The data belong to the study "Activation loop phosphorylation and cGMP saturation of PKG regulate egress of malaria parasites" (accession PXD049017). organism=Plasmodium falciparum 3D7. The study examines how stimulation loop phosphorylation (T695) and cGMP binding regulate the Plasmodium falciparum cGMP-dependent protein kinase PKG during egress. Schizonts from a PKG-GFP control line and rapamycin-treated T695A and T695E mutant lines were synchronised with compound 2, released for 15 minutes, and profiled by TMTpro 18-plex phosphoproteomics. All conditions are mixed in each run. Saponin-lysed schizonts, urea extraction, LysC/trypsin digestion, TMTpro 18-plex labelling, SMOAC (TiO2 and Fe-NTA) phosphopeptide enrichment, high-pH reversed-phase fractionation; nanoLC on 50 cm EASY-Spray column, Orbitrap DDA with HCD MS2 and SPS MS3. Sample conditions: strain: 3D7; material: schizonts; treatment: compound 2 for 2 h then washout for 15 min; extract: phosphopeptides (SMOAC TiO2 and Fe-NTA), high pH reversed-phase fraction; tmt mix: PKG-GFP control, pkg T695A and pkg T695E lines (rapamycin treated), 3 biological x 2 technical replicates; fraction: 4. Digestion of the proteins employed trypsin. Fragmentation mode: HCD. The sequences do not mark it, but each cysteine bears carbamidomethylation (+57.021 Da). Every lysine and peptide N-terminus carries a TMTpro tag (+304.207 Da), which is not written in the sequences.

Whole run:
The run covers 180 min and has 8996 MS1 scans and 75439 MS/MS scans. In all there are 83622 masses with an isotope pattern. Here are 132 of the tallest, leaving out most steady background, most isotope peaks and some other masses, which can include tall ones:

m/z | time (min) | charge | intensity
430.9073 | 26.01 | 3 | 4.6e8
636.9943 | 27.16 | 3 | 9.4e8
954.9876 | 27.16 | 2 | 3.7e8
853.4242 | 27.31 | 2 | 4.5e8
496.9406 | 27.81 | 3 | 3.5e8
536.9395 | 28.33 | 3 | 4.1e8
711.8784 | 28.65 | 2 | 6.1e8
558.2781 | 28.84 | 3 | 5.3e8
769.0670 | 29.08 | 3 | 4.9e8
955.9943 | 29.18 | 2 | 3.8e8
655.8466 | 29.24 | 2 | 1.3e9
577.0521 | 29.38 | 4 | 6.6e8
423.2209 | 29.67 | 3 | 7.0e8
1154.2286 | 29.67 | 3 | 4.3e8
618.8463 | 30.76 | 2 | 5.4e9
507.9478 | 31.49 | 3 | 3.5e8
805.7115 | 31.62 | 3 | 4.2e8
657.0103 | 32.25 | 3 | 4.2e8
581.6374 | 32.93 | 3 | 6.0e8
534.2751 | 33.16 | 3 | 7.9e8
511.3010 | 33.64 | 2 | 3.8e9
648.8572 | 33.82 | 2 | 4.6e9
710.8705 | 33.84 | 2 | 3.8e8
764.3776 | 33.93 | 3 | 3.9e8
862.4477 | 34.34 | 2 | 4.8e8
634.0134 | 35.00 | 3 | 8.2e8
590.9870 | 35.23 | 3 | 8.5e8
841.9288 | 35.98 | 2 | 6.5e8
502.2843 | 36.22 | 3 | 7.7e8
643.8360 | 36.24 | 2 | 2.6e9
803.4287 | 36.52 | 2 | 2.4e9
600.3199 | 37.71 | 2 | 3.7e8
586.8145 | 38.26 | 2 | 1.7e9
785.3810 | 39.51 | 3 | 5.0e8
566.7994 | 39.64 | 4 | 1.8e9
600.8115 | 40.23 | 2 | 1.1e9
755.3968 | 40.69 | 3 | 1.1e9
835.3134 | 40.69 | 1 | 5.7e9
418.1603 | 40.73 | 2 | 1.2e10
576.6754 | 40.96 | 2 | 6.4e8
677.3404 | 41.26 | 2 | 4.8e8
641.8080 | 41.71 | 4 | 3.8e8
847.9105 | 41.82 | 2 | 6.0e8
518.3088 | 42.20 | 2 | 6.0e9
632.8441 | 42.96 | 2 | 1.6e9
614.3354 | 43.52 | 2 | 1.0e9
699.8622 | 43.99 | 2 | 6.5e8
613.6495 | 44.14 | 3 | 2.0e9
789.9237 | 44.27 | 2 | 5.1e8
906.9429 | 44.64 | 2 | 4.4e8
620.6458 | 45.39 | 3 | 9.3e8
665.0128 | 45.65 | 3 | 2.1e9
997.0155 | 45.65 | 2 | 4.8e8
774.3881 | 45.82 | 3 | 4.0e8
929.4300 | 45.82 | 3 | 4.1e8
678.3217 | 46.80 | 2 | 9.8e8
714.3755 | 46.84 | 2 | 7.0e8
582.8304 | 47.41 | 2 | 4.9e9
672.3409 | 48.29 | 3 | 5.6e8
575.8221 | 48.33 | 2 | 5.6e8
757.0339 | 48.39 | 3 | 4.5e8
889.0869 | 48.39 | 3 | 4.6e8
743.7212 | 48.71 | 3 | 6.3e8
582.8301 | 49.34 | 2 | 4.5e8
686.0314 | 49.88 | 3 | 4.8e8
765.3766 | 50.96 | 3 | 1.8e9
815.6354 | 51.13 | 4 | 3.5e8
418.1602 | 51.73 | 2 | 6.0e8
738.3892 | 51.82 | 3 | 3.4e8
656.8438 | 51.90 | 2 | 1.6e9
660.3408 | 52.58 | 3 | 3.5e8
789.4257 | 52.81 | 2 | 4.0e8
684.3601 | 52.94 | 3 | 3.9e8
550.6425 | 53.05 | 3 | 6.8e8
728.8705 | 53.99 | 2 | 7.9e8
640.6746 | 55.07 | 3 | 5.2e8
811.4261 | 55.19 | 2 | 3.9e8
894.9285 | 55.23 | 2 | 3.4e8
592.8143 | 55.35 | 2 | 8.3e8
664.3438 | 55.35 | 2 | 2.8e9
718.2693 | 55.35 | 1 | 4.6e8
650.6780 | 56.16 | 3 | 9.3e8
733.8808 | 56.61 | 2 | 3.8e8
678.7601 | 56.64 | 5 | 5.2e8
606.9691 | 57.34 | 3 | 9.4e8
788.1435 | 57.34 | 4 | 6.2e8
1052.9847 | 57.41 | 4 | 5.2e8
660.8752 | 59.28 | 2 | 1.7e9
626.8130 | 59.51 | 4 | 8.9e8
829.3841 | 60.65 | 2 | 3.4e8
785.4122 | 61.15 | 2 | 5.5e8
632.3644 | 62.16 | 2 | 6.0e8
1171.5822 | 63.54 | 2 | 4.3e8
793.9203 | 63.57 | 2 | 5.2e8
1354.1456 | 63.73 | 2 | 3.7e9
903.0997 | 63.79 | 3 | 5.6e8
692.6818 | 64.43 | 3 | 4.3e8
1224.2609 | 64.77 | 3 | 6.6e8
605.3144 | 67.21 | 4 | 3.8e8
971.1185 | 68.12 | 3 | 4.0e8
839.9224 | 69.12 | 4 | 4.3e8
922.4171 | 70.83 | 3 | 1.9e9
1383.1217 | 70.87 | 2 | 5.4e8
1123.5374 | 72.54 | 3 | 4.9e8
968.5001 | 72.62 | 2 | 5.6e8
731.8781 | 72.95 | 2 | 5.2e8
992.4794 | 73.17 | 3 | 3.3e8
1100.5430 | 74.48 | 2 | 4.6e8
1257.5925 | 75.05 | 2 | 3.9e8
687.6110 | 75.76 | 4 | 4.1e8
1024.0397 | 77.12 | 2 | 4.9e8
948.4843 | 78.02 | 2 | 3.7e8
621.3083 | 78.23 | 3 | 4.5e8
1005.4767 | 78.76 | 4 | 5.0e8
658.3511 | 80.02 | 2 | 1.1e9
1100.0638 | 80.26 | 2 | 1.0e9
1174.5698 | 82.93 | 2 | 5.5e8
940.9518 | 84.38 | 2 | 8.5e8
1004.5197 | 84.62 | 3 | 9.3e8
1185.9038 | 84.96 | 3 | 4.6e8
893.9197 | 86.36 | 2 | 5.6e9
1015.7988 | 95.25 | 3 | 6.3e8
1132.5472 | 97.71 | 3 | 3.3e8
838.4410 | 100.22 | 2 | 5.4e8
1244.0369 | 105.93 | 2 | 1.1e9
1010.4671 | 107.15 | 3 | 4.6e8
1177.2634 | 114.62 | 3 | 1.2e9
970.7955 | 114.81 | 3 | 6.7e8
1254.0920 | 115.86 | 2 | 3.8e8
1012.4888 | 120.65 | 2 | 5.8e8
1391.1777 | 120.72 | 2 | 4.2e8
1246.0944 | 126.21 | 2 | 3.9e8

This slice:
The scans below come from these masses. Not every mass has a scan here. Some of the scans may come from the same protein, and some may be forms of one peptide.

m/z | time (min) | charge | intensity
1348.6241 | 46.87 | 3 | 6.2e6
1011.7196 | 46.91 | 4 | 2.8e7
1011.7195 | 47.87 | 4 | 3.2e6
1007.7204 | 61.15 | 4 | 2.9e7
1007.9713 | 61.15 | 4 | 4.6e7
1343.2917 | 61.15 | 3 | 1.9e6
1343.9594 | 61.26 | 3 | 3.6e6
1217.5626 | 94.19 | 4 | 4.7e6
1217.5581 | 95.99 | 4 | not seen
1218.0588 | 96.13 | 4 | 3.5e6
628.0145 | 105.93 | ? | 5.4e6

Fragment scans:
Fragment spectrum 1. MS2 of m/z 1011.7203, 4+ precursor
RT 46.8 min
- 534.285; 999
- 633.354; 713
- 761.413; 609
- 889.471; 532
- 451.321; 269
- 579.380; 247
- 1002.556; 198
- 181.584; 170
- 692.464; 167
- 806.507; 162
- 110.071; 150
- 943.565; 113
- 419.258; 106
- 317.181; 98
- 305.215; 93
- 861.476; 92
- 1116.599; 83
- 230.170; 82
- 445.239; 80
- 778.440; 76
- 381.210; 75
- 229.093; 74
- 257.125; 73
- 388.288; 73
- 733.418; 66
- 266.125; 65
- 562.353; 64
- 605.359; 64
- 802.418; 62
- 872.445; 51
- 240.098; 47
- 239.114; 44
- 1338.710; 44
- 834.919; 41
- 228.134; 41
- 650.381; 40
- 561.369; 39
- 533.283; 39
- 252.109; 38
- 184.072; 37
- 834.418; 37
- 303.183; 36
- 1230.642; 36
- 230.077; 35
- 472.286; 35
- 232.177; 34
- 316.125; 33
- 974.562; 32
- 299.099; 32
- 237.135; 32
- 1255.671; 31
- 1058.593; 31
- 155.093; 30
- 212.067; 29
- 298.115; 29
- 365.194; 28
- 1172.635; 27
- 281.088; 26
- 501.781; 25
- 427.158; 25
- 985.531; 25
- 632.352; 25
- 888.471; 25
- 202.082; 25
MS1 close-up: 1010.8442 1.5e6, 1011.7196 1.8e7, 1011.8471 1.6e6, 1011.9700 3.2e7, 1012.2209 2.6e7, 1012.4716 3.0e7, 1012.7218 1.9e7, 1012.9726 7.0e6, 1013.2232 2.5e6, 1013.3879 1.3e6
Assigned peaks: 451.321 (y1+) | 579.380 (y2+) | 692.464 (y3+) | 806.507 (y4+) | 943.565 (y5+) | 472.286 (y5++) | 1058.593 (y6+) | 1172.635 (y7+) | 419.258 (b1+) | 534.285 (b2+) | 633.354 (b3+) | 761.413 (b4+) | 889.471 (b5+) | 1002.556 (b6+) | 1116.599 (b7+) | 1230.642 (b8+) | 561.369 (y2-H2O+) | 562.353 (y2-NH3+) | 1255.671 (y8-H3PO4+) | 834.418 (y11-H3PO4++) | 872.445 (b5-NH3+) | 985.531 (b6-NH3+) | 605.359 (a3+) | 733.418 (a4+) | 861.476 (a5+) | 974.562 (a6+) | 184.072 (int. NS-H2O) | 202.082 (int. NS) | 228.134 (int. VQ) | 229.093 (int. NN) | 230.077 (int. ND) | 237.135 (int. VH) | 252.109 (int. HN) | 257.125 (int. QQ) | 266.125 (int. HQ) | 298.115 (int. NNS-H2O) | 316.125 (int. NNS) | 365.194 (int. VHQ) | 110.071 (immonium H) | 305.215 (intact tag) | 834.919 (y11-H3PO4++ isotope)
Sequences that fit:
1. NDVQQINNSQNNNDNYVHQM[+15.9949]T[+79.9663]NDHNIQK (prob. 0.85)
2. NDVQQINNS[+79.9663]QNNNDNYVHQM[+15.9949]TNDHNIQK (prob. 0.10)
The site of the modification is ambiguous.
From: H(+)-exporting diphosphatase (PF3D7_1235200, Q8I570)

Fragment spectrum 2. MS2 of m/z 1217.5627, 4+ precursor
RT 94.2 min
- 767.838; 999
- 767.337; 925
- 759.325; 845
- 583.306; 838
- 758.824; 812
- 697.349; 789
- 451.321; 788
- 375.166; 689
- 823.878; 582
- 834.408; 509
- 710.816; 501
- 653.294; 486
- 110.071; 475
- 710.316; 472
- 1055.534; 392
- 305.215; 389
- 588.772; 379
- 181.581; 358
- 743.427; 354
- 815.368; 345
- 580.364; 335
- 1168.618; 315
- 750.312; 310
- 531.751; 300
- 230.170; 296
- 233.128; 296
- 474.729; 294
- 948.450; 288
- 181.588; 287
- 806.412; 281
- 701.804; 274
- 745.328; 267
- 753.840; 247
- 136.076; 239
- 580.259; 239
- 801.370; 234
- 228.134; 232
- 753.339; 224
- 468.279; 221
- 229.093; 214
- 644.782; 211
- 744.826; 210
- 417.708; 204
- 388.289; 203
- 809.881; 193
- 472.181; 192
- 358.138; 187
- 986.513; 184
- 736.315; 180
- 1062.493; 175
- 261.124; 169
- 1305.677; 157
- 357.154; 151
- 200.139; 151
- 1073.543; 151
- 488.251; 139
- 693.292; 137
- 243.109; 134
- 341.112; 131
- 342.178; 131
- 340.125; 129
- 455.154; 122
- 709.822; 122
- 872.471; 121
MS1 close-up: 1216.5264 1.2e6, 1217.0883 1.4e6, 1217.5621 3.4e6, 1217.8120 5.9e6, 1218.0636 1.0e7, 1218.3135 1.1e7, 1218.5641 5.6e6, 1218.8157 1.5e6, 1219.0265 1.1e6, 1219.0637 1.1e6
Assigned peaks: 451.321 (y1+) | 580.364 (y2+) | 743.427 (y3+) | 872.471 (y4+) | 986.513 (y5+) | 468.279 (b1+) | 583.306 (b2+) | 697.349 (b3+) | 834.408 (b4+) | 417.708 (b4++) | 948.450 (b5+) | 474.729 (b5++) | 1062.493 (b6+) | 531.751 (b6++) | 588.772 (b7++) | 653.294 (b8++) | 710.316 (b9++) | 767.337 (b10++) | 823.878 (b11++) | 1055.534 (y6-H3PO4+) | 1168.618 (y7-H3PO4+) | 1305.677 (y8-H3PO4+) | 580.259 (b7-NH3++) | 644.782 (b8-NH3++) | 701.804 (b9-NH3++) | 758.824 (b10-NH3++) | 815.368 (b11-NH3++) | 806.412 (a4+) | 200.139 (int. NL-CO) | 228.134 (int. NL) | 229.093 (int. NN) | 233.128 (int. PY-CO) | 243.109 (int. QN) | 261.124 (int. PY) | 340.125 (int. NNE-H2O) | 342.178 (int. NNL) | 357.154 (int. QNN) | 358.138 (int. NNE) | 375.166 (int. NPY) | 472.181 (int. NNNE) | 488.251 (int. INPY) | 110.071 (immonium H) | 136.076 (immonium Y) | 305.215 (intact tag) | 710.816 (b9++ isotope) | 759.325 (b10-NH3++ isotope) | 767.838 (b10++ isotope)
Sequences that fit:
1. YDNHNNNENNLINPYNLEQNNQTFNQHIS[+79.9663]NEYEK (prob. 0.98)
From: H(+)-exporting diphosphatase (PF3D7_1235200, Q8I570)

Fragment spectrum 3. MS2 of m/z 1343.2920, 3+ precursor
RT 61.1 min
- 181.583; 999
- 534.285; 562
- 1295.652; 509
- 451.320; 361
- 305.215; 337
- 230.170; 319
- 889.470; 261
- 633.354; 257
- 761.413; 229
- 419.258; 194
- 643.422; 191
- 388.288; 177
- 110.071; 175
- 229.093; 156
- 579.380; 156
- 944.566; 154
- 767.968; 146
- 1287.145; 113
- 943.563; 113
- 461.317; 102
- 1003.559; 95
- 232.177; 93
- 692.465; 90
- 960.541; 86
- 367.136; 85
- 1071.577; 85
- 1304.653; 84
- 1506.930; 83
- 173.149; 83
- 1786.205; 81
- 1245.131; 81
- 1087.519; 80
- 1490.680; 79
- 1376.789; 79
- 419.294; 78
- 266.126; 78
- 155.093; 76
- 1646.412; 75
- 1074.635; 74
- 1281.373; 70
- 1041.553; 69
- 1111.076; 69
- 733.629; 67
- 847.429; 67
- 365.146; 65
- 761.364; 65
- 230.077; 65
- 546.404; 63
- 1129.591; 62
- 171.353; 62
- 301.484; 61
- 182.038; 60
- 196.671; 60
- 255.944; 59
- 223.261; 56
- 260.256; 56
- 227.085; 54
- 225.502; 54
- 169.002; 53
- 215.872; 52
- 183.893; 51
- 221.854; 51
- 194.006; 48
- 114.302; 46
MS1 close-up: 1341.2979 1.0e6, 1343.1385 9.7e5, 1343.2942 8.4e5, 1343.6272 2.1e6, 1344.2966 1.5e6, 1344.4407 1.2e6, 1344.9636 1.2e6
Against scan 1, the neutral mass is about 16.00 Da lighter. Recurring here: that scan's b2+, b3+, b4+, b5+, y1+, y2+, y3+ and y5+.
Assigned peaks: 451.320 (y1+) | 579.380 (y2+) | 692.465 (y3+) | 943.563 (y5+) | 419.258 (b1+) | 534.285 (b2+) | 633.354 (b3+) | 761.413 (b4+) | 889.470 (b5+) | 367.136 (int. NDH) | 110.071 (immonium H) | 305.215 (intact tag)
Sequences that fit:
1. NDVQQINNS[+79.9663]QNNNDNYVHQMTNDHNIQK (prob. 0.65)
2. NDVQQINNSQNNNDNYVHQMT[+79.9663]NDHNIQK (prob. 0.15)
3. NDVQQINNSQNNNDNY[+79.9663]VHQMTNDHNIQK (prob. 0.10)
The site of the modification is ambiguous.
From: H(+)-exporting diphosphatase (PF3D7_1235200, Q8I570)

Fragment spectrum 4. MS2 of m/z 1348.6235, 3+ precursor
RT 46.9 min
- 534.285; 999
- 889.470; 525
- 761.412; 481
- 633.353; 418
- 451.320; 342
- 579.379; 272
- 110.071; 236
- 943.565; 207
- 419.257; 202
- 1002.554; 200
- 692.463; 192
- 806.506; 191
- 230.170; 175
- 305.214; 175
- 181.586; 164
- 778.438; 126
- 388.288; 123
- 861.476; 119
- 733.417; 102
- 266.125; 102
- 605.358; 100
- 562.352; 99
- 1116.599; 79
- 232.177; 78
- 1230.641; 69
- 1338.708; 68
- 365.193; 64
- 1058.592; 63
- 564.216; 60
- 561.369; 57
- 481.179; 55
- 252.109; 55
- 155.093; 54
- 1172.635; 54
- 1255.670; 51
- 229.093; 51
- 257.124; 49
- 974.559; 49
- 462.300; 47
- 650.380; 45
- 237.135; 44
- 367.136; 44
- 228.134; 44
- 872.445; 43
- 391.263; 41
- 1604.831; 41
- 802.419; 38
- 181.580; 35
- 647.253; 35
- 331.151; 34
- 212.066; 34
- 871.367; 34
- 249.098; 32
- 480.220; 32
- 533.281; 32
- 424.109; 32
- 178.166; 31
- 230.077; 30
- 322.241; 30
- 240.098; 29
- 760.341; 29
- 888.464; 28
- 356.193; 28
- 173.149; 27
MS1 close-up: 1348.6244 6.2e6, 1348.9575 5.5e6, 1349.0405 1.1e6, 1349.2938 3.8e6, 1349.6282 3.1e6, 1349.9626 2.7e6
Same neutral mass as scan 1, at another charge and at about the same time. Shared peaks include that scan's b8+, y1+, y2+, y3+, y4+, y5+, y6+ and y7+.
Assigned peaks: 451.320 (y1+) | 579.379 (y2+) | 692.463 (y3+) | 806.506 (y4+) | 943.565 (y5+) | 1058.592 (y6+) | 1172.635 (y7+) | 419.257 (b1+) | 534.285 (b2+) | 633.353 (b3+) | 761.412 (b4+) | 889.470 (b5+) | 1002.554 (b6+) | 1116.599 (b7+) | 1230.641 (b8+) | 561.369 (y2-H2O+) | 562.352 (y2-NH3+) | 1255.670 (y8-H3PO4+) | 872.445 (b5-NH3+) | 391.263 (a1+) | 605.358 (a3+) | 733.417 (a4+) | 861.476 (a5+) | 974.559 (a6+) | 228.134 (int. VQ) | 229.093 (int. NN) | 230.077 (int. ND) | 237.135 (int. VH) | 252.109 (int. HN) | 257.124 (int. QQ) | 266.125 (int. HQ) | 356.193 (int. VQQ) | 365.193 (int. VHQ) | 367.136 (int. NDH) | 480.220 (int. DHNI) | 481.179 (int. NDHN) | 110.071 (immonium H) | 305.214 (intact tag)
Sequences that fit:
1. NDVQQINNSQNNNDNYVHQM[+15.9949]T[+79.9663]NDHNIQK (prob. 0.65)
2. NDVQQINNS[+79.9663]QNNNDNYVHQM[+15.9949]TNDHNIQK (prob. 0.30)
The site of the modification is ambiguous.
From: H(+)-exporting diphosphatase (PF3D7_1235200, Q8I570)

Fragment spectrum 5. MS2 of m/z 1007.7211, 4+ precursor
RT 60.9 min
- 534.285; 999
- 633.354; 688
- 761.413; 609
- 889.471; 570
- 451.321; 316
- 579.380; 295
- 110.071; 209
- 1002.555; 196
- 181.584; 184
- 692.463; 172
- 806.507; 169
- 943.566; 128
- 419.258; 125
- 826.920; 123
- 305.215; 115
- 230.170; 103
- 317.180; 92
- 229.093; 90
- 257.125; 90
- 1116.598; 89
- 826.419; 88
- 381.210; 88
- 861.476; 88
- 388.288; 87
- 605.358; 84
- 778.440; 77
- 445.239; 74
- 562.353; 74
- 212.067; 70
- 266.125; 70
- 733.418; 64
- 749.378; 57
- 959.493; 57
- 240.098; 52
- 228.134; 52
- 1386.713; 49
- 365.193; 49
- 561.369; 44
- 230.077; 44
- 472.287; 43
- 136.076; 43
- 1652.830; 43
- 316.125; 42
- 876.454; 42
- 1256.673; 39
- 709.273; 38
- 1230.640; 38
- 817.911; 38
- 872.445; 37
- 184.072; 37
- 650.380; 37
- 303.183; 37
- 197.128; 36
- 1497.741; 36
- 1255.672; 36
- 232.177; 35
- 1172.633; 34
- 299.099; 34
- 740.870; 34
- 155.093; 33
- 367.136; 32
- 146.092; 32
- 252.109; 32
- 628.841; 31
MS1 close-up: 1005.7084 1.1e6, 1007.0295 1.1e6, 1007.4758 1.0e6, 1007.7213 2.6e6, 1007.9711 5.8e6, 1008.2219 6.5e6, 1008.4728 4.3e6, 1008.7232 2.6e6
Against scan 1, the neutral mass is about 16.00 Da lighter. Recurring here: that scan's b8+, y1+, y2+, y3+, y4+, y5+, y5++ and y7+.
Assigned peaks: 451.321 (y1+) | 579.380 (y2+) | 692.463 (y3+) | 806.507 (y4+) | 943.566 (y5+) | 472.287 (y5++) | 1172.633 (y7+) | 419.258 (b1+) | 534.285 (b2+) | 633.354 (b3+) | 761.413 (b4+) | 889.471 (b5+) | 1002.555 (b6+) | 1116.598 (b7+) | 1230.640 (b8+) | 561.369 (y2-H2O+) | 562.353 (y2-NH3+) | 1255.672 (y8-H3PO4+) | 1386.713 (y9-H3PO4+) | 826.419 (y11-H3PO4++) | 872.445 (b5-NH3+) | 605.358 (a3+) | 733.418 (a4+) | 861.476 (a5+) | 228.134 (int. VQ) | 229.093 (int. NN) | 230.077 (int. ND) | 252.109 (int. HN) | 257.125 (int. QQ) | 266.125 (int. HQ) | 316.125 (int. NNS) | 365.193 (int. VHQ) | 367.136 (int. NDH) | 110.071 (immonium H) | 136.076 (immonium Y) | 305.215 (intact tag) | 826.920 (y11-H3PO4++ isotope) | 1256.673 (y8-H3PO4+ isotope)
Sequences that fit:
1. NDVQQINNSQNNNDNYVHQMT[+79.9663]NDHNIQK (prob. 0.95)
From: H(+)-exporting diphosphatase (PF3D7_1235200, Q8I570)

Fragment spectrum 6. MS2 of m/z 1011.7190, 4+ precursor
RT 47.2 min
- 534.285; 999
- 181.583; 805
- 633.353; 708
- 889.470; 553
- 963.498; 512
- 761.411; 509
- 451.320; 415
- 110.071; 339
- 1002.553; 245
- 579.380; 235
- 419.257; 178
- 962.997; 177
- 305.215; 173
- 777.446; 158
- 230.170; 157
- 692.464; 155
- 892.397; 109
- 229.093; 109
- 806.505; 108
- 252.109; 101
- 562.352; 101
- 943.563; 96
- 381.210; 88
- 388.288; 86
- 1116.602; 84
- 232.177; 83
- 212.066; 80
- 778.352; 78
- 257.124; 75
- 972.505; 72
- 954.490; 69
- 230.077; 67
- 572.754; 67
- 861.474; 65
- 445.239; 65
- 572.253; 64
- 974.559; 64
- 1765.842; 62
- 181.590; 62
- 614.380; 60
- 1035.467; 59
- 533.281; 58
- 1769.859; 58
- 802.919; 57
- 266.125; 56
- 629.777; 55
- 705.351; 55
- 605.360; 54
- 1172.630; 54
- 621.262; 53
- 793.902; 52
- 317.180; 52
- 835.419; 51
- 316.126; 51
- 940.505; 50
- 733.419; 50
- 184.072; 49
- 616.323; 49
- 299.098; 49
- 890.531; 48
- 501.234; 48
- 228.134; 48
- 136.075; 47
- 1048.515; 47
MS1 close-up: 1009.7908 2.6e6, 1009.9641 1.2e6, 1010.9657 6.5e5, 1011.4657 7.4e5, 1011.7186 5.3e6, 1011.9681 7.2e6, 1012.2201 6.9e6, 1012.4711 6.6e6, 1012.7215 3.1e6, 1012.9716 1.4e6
Same precursor as scan 1 and at about the same time. A modification may sit on another residue here, which would move the fragments between the two sites. Recurring here: that scan's b6+, b7+, y1+, y2+, y3+, y4+, y5+ and y7+.
Assigned peaks: 451.320 (y1+) | 579.380 (y2+) | 692.464 (y3+) | 806.505 (y4+) | 943.563 (y5+) | 1172.630 (y7+) | 419.257 (b1+) | 534.285 (b2+) | 633.353 (b3+) | 761.411 (b4+) | 889.470 (b5+) | 1002.553 (b6+) | 1116.602 (b7+) | 562.352 (y2-NH3+) | 616.323 (b3-NH3+) | 1769.859 (b13-H3PO4+) | 605.360 (a3+) | 733.419 (a4+) | 861.474 (a5+) | 974.559 (a6+) | 228.134 (int. VQ) | 229.093 (int. NN) | 230.077 (int. ND) | 252.109 (int. HN) | 257.124 (int. QQ) | 266.125 (int. HQ) | 110.071 (immonium H) | 136.075 (immonium Y) | 305.215 (intact tag)
Sequences that fit:
1. NDVQQINNS[+79.9663]QNNNDNYVHQM[+15.9949]TNDHNIQK (prob. 0.70)
2. NDVQQINNSQNNNDNYVHQM[+15.9949]T[+79.9663]NDHNIQK (prob. 0.20)
3. NDVQQINNSQNNNDNY[+79.9663]VHQM[+15.9949]TNDHNIQK (prob. 0.10)
The site of the modification is ambiguous.
From: H(+)-exporting diphosphatase (PF3D7_1235200, Q8I570)

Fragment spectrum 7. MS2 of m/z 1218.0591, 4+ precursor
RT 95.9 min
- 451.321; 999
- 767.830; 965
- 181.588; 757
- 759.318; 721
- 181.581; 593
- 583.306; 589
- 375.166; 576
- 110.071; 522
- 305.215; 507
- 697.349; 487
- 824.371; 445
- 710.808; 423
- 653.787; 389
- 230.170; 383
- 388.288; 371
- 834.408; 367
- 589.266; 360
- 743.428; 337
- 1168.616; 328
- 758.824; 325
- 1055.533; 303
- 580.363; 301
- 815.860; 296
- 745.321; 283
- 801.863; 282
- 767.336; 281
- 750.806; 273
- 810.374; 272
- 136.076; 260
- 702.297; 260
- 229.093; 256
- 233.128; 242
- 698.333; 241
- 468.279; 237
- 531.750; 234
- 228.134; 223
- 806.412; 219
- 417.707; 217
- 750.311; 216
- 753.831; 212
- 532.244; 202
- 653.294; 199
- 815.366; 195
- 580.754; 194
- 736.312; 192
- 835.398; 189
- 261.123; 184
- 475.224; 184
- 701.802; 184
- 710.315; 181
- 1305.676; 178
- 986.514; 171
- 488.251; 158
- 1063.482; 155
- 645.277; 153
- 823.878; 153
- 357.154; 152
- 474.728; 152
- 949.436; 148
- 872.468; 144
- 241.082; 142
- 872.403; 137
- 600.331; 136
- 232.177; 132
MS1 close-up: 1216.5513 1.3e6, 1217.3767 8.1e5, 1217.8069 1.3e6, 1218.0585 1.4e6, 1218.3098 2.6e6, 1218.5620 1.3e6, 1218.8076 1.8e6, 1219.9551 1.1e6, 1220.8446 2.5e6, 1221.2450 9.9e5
Assigned peaks: 451.321 (y1+) | 580.363 (y2+) | 743.428 (y3+) | 872.468 (y4+) | 986.514 (y5+) | 468.279 (b1+) | 583.306 (b2+) | 697.349 (b3+) | 834.408 (b4+) | 417.707 (b4++) | 949.436 (b5+) | 475.224 (b5++) | 1063.482 (b6+) | 532.244 (b6++) | 589.266 (b7++) | 653.787 (b8++) | 710.808 (b9++) | 767.830 (b10++) | 824.371 (b11++) | 1055.533 (y6-H2O+) | 1168.616 (y7-H2O+) | 1305.676 (y8-H2O+) | 580.754 (b7-NH3++) | 645.277 (b8-NH3++) | 701.802 (b9-H2O++) | 702.297 (b9-NH3++) | 758.824 (b10-H2O++) | 759.318 (b10-NH3++) | 815.366 (b11-H2O++) | 815.860 (b11-NH3++) | 872.403 (b12-NH3++) | 806.412 (a4+) | 228.134 (int. NL) | 229.093 (int. NN) | 357.154 (int. QNN) | 110.071 (immonium H) | 136.076 (immonium Y) | 305.215 (intact tag)
Sequences that fit:
1. YDNHN[+0.9840]NNENNLINPY[+79.9663]NLEQNNQTFNQHISNEYEK isolated at M+1 (prob. 0.50)
2. YDNHNNNENNLINPYNLEQNNQTFNQHIS[+79.9663]NEYEK isolated at M+2 (prob. 0.25)
3. YDNHNN[+0.9840]NENNLINPY[+79.9663]NLEQNNQTFNQHISNEYEK isolated at M+1 (prob. 0.10)
From: H(+)-exporting diphosphatase (PF3D7_1235200, Q8I570)

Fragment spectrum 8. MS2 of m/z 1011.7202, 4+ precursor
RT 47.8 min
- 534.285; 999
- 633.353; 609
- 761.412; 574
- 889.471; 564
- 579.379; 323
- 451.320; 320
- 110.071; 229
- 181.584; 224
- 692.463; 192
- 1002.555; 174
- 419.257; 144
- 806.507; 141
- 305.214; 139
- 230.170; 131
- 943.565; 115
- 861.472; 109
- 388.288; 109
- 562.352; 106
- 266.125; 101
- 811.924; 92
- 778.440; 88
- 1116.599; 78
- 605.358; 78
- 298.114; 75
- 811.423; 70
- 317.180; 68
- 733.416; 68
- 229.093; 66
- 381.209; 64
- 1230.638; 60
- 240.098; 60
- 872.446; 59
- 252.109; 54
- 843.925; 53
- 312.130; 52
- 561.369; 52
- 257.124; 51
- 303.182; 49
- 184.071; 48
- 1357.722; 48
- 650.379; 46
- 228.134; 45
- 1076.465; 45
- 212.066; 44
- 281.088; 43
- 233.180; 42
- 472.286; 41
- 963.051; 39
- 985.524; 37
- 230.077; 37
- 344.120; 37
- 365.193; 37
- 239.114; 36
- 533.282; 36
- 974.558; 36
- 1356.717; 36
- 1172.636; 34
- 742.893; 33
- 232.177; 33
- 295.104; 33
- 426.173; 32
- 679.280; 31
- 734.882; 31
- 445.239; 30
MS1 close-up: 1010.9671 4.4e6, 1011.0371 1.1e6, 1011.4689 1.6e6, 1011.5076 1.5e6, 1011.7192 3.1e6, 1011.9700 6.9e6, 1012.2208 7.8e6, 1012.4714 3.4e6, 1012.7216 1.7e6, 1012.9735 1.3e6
Same precursor as scan 1. A modification may sit on another residue here, which would move the fragments between the two sites. Recurring here: scan 1's b8+, y1+, y2+, y3+, y4+, y5+, y5++ and y7+.
Assigned peaks: 451.320 (y1+) | 579.379 (y2+) | 692.463 (y3+) | 806.507 (y4+) | 943.565 (y5+) | 472.286 (y5++) | 1172.636 (y7+) | 419.257 (b1+) | 534.285 (b2+) | 633.353 (b3+) | 761.412 (b4+) | 889.471 (b5+) | 1002.555 (b6+) | 1116.599 (b7+) | 1230.638 (b8+) | 561.369 (y2-H2O+) | 562.352 (y2-NH3+) | 1356.717 (y9-CH4SO+) | 872.446 (b5-NH3+) | 985.524 (b6-NH3+) | 605.358 (a3+) | 733.416 (a4+) | 861.472 (a5+) | 974.558 (a6+) | 228.134 (int. VQ) | 229.093 (int. NN) | 230.077 (int. ND) | 252.109 (int. HN) | 257.124 (int. QQ) | 266.125 (int. HQ) | 344.120 (int. NND) | 365.193 (int. VHQ) | 110.071 (immonium H) | 305.214 (intact tag) | 1357.722 (y9-CH4SO+ isotope)
Sequences that fit:
1. NDVQQINNS[+79.9663]QNNNDNYVHQM[+15.9949]TNDHNIQK (prob. 0.55)
2. NDVQQINNSQNNNDNYVHQM[+15.9949]T[+79.9663]NDHNIQK (prob. 0.25)
3. NDVQQINNSQNNNDNY[+79.9663]VHQM[+15.9949]TNDHNIQK (prob. 0.15)
The site of the modification is ambiguous.
From: H(+)-exporting diphosphatase (PF3D7_1235200, Q8I570)

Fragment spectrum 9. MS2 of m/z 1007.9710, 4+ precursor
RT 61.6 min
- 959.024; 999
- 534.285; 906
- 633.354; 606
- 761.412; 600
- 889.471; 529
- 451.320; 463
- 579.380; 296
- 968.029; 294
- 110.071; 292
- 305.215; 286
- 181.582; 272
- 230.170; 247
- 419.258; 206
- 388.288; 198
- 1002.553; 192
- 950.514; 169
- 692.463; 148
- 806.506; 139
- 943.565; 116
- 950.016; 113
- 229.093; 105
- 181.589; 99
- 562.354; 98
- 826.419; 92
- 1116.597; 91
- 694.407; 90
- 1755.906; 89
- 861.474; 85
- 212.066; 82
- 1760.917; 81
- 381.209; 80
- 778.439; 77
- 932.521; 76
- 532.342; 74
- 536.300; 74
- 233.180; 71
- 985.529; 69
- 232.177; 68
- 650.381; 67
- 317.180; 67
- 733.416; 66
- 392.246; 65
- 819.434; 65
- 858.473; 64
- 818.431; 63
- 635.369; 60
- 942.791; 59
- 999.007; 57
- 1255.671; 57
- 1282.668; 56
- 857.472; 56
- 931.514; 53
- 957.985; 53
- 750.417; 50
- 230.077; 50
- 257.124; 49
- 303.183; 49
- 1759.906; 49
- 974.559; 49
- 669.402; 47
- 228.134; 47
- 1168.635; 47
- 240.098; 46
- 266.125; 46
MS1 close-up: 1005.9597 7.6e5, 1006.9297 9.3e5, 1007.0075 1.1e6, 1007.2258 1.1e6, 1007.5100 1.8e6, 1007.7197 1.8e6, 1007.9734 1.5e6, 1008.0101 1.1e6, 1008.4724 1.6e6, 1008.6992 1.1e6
Assigned peaks: 451.320 (y1+) | 579.380 (y2+) | 692.463 (y3+) | 806.506 (y4+) | 943.565 (y5+) | 419.258 (b1+) | 534.285 (b2+) | 633.354 (b3+) | 761.412 (b4+) | 889.471 (b5+) | 1002.553 (b6+) | 1116.597 (b7+) | 562.354 (y2-NH3+) | 1255.671 (y8-H3PO4+) | 826.419 (y11-H3PO4++) | 985.529 (b6-NH3+) | 733.416 (a4+) | 861.474 (a5+) | 974.559 (a6+) | 228.134 (int. VQ) | 229.093 (int. NN) | 230.077 (int. ND) | 257.124 (int. QQ) | 266.125 (int. HQ) | 110.071 (immonium H) | 305.215 (intact tag)
Sequences that fit:
1. NDVQQINNSQNNNDNYVHQMT[+79.9663]NDHNIQK isolated at M+1 (prob. 0.90)
2. NDVQQINNS[+79.9663]QNNNDNYVHQMTNDHNIQK isolated at M+1 (prob. 0.05)
The site of the modification is ambiguous.
From: H(+)-exporting diphosphatase (PF3D7_1235200, Q8I570)

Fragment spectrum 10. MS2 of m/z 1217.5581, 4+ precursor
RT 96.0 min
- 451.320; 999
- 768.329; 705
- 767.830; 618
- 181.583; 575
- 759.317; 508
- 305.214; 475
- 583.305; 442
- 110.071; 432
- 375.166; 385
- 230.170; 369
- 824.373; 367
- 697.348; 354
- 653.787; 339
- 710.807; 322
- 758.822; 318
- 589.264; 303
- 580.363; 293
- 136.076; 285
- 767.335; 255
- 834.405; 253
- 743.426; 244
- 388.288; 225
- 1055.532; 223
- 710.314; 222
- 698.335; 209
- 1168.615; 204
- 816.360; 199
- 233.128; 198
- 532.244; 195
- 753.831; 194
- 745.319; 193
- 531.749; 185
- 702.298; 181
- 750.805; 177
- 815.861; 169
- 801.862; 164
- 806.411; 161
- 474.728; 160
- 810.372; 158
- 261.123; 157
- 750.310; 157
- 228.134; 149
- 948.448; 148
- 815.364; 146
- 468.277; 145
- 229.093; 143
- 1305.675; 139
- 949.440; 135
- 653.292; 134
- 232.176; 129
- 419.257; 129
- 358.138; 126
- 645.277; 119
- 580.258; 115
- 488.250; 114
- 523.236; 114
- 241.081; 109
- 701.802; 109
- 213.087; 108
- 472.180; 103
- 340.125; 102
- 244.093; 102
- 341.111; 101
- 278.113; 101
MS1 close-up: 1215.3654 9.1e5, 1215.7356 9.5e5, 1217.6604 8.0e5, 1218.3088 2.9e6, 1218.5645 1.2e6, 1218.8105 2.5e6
The same precursor as scan 2, but 2 min later. Shared peaks include scan 2's b5++, b6++, b8++, b9++, b10++, y1+, y2+ and y3+.
Assigned peaks: 451.320 (y1+) | 580.363 (y2+) | 743.426 (y3+) | 468.277 (b1+) | 583.305 (b2+) | 697.348 (b3+) | 834.405 (b4+) | 948.448 (b5+) | 474.728 (b5++) | 531.749 (b6++) | 653.292 (b8++) | 710.314 (b9++) | 767.335 (b10++) | 1055.532 (y6-H3PO4+) | 1168.615 (y7-H3PO4+) | 1305.675 (y8-H3PO4+) | 523.236 (b6-NH3++) | 580.258 (b7-NH3++) | 701.802 (b9-NH3++) | 758.822 (b10-NH3++) | 815.364 (b11-NH3++) | 806.411 (a4+) | 340.125 (int. NNE-H2O) | 358.138 (int. NNE) | 375.166 (int. NPY) | 472.180 (int. NNNE) | 488.250 (int. INPY) | 110.071 (immonium H) | 136.076 (immonium Y) | 305.214 (intact tag) | 702.298 (b9-NH3++ isotope) | 759.317 (b10-NH3++ isotope) | 815.861 (b11-NH3++ isotope) | 816.360 (b11-NH3++ 2nd isotope)
Sequences that fit:
1. YDNHNNNENNLINPYNLEQNNQTFNQHIS[+79.9663]NEYEK (prob. 0.90)
From: H(+)-exporting diphosphatase (PF3D7_1235200, Q8I570)

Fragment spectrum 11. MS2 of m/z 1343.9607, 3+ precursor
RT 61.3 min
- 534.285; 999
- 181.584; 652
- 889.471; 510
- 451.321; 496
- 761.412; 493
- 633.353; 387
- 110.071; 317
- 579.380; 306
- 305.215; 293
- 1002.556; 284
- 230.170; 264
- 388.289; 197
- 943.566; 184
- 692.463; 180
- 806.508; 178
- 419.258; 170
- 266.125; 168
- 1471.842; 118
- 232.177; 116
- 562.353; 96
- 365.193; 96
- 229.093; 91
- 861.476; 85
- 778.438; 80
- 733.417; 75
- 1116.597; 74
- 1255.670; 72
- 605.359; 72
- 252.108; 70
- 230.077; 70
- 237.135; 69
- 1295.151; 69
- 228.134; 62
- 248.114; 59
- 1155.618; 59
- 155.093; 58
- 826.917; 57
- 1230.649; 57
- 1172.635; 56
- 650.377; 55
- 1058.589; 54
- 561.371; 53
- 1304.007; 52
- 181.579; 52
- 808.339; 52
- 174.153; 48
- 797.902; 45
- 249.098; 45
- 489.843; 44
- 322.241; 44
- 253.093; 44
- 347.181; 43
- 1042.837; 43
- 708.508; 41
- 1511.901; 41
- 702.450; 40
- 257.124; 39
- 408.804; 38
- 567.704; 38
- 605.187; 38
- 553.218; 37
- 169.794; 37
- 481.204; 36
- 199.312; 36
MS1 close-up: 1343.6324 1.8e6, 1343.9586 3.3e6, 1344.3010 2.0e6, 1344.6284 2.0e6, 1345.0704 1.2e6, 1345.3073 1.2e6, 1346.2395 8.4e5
Assigned peaks: 451.321 (y1+) | 579.380 (y2+) | 692.463 (y3+) | 806.508 (y4+) | 943.566 (y5+) | 1058.589 (y6+) | 1172.635 (y7+) | 419.258 (b1+) | 534.285 (b2+) | 633.353 (b3+) | 761.412 (b4+) | 889.471 (b5+) | 1002.556 (b6+) | 1116.597 (b7+) | 1230.649 (b8+) | 561.371 (y2-H2O+) | 562.353 (y2-NH3+) | 1155.618 (y7-NH3+) | 1255.670 (y8-H3PO4+) | 605.359 (a3+) | 733.417 (a4+) | 861.476 (a5+) | 228.134 (int. VQ) | 229.093 (int. NN) | 230.077 (int. ND) | 237.135 (int. VH) | 252.108 (int. HN) | 253.093 (int. DH) | 257.124 (int. QQ) | 266.125 (int. HQ) | 365.193 (int. VHQ) | 110.071 (immonium H) | 305.215 (intact tag)
Sequences that fit:
1. NDVQQINNSQNNNDNYVHQMT[+79.9663]NDHNIQK isolated at M+2 (prob. 0.50)
2. NDVQQINNS[+79.9663]QNNNDNYVHQMTNDHNIQK isolated at M+2 (prob. 0.40)
The site of the modification is ambiguous.
From: H(+)-exporting diphosphatase (PF3D7_1235200, Q8I570)

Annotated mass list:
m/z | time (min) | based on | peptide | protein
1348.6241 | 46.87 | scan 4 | NDVQQINNSQNNNDNYVHQM[+15.9949]T[+79.9663]NDHNIQK (site uncertain) | H(+)-exporting diphosphatase (Q8I570)
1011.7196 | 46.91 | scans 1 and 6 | NDVQQINNSQNNNDNYVHQM[+15.9949]T[+79.9663]NDHNIQK (site uncertain) | H(+)-exporting diphosphatase (Q8I570)
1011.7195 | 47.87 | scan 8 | NDVQQINNS[+79.9663]QNNNDNYVHQM[+15.9949]TNDHNIQK (site uncertain) | H(+)-exporting diphosphatase (Q8I570)
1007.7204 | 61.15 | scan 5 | NDVQQINNSQNNNDNYVHQMT[+79.9663]NDHNIQK | H(+)-exporting diphosphatase (Q8I570)
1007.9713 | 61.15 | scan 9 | NDVQQINNSQNNNDNYVHQMT[+79.9663]NDHNIQK isolated at M+1 (site uncertain) | H(+)-exporting diphosphatase (Q8I570)
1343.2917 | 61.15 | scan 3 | NDVQQINNS[+79.9663]QNNNDNYVHQMTNDHNIQK (site uncertain) | H(+)-exporting diphosphatase (Q8I570)
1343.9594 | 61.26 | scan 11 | NDVQQINNSQNNNDNYVHQMT[+79.9663]NDHNIQK isolated at M+2 (site uncertain) | H(+)-exporting diphosphatase (Q8I570)
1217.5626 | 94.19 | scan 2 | YDNHNNNENNLINPYNLEQNNQTFNQHIS[+79.9663]NEYEK | H(+)-exporting diphosphatase (Q8I570)
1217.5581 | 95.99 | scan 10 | YDNHNNNENNLINPYNLEQNNQTFNQHIS[+79.9663]NEYEK | H(+)-exporting diphosphatase (Q8I570)
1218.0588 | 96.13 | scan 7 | YDNHN[+0.9840]NNENNLINPY[+79.9663]NLEQNNQTFNQHISNEYEK isolated at M+1 (modification uncertain) | H(+)-exporting diphosphatase (Q8I570)
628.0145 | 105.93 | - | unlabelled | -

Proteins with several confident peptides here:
- Scans 1, 2, 3, 4, 5, 6, 7, 8, 9, 10 and 11: 2 peptides of H(+)-exporting diphosphatase (PF3D7_1235200, Q8I570). These scans cover residues 156-183 and 195-228 of its 1057 residues.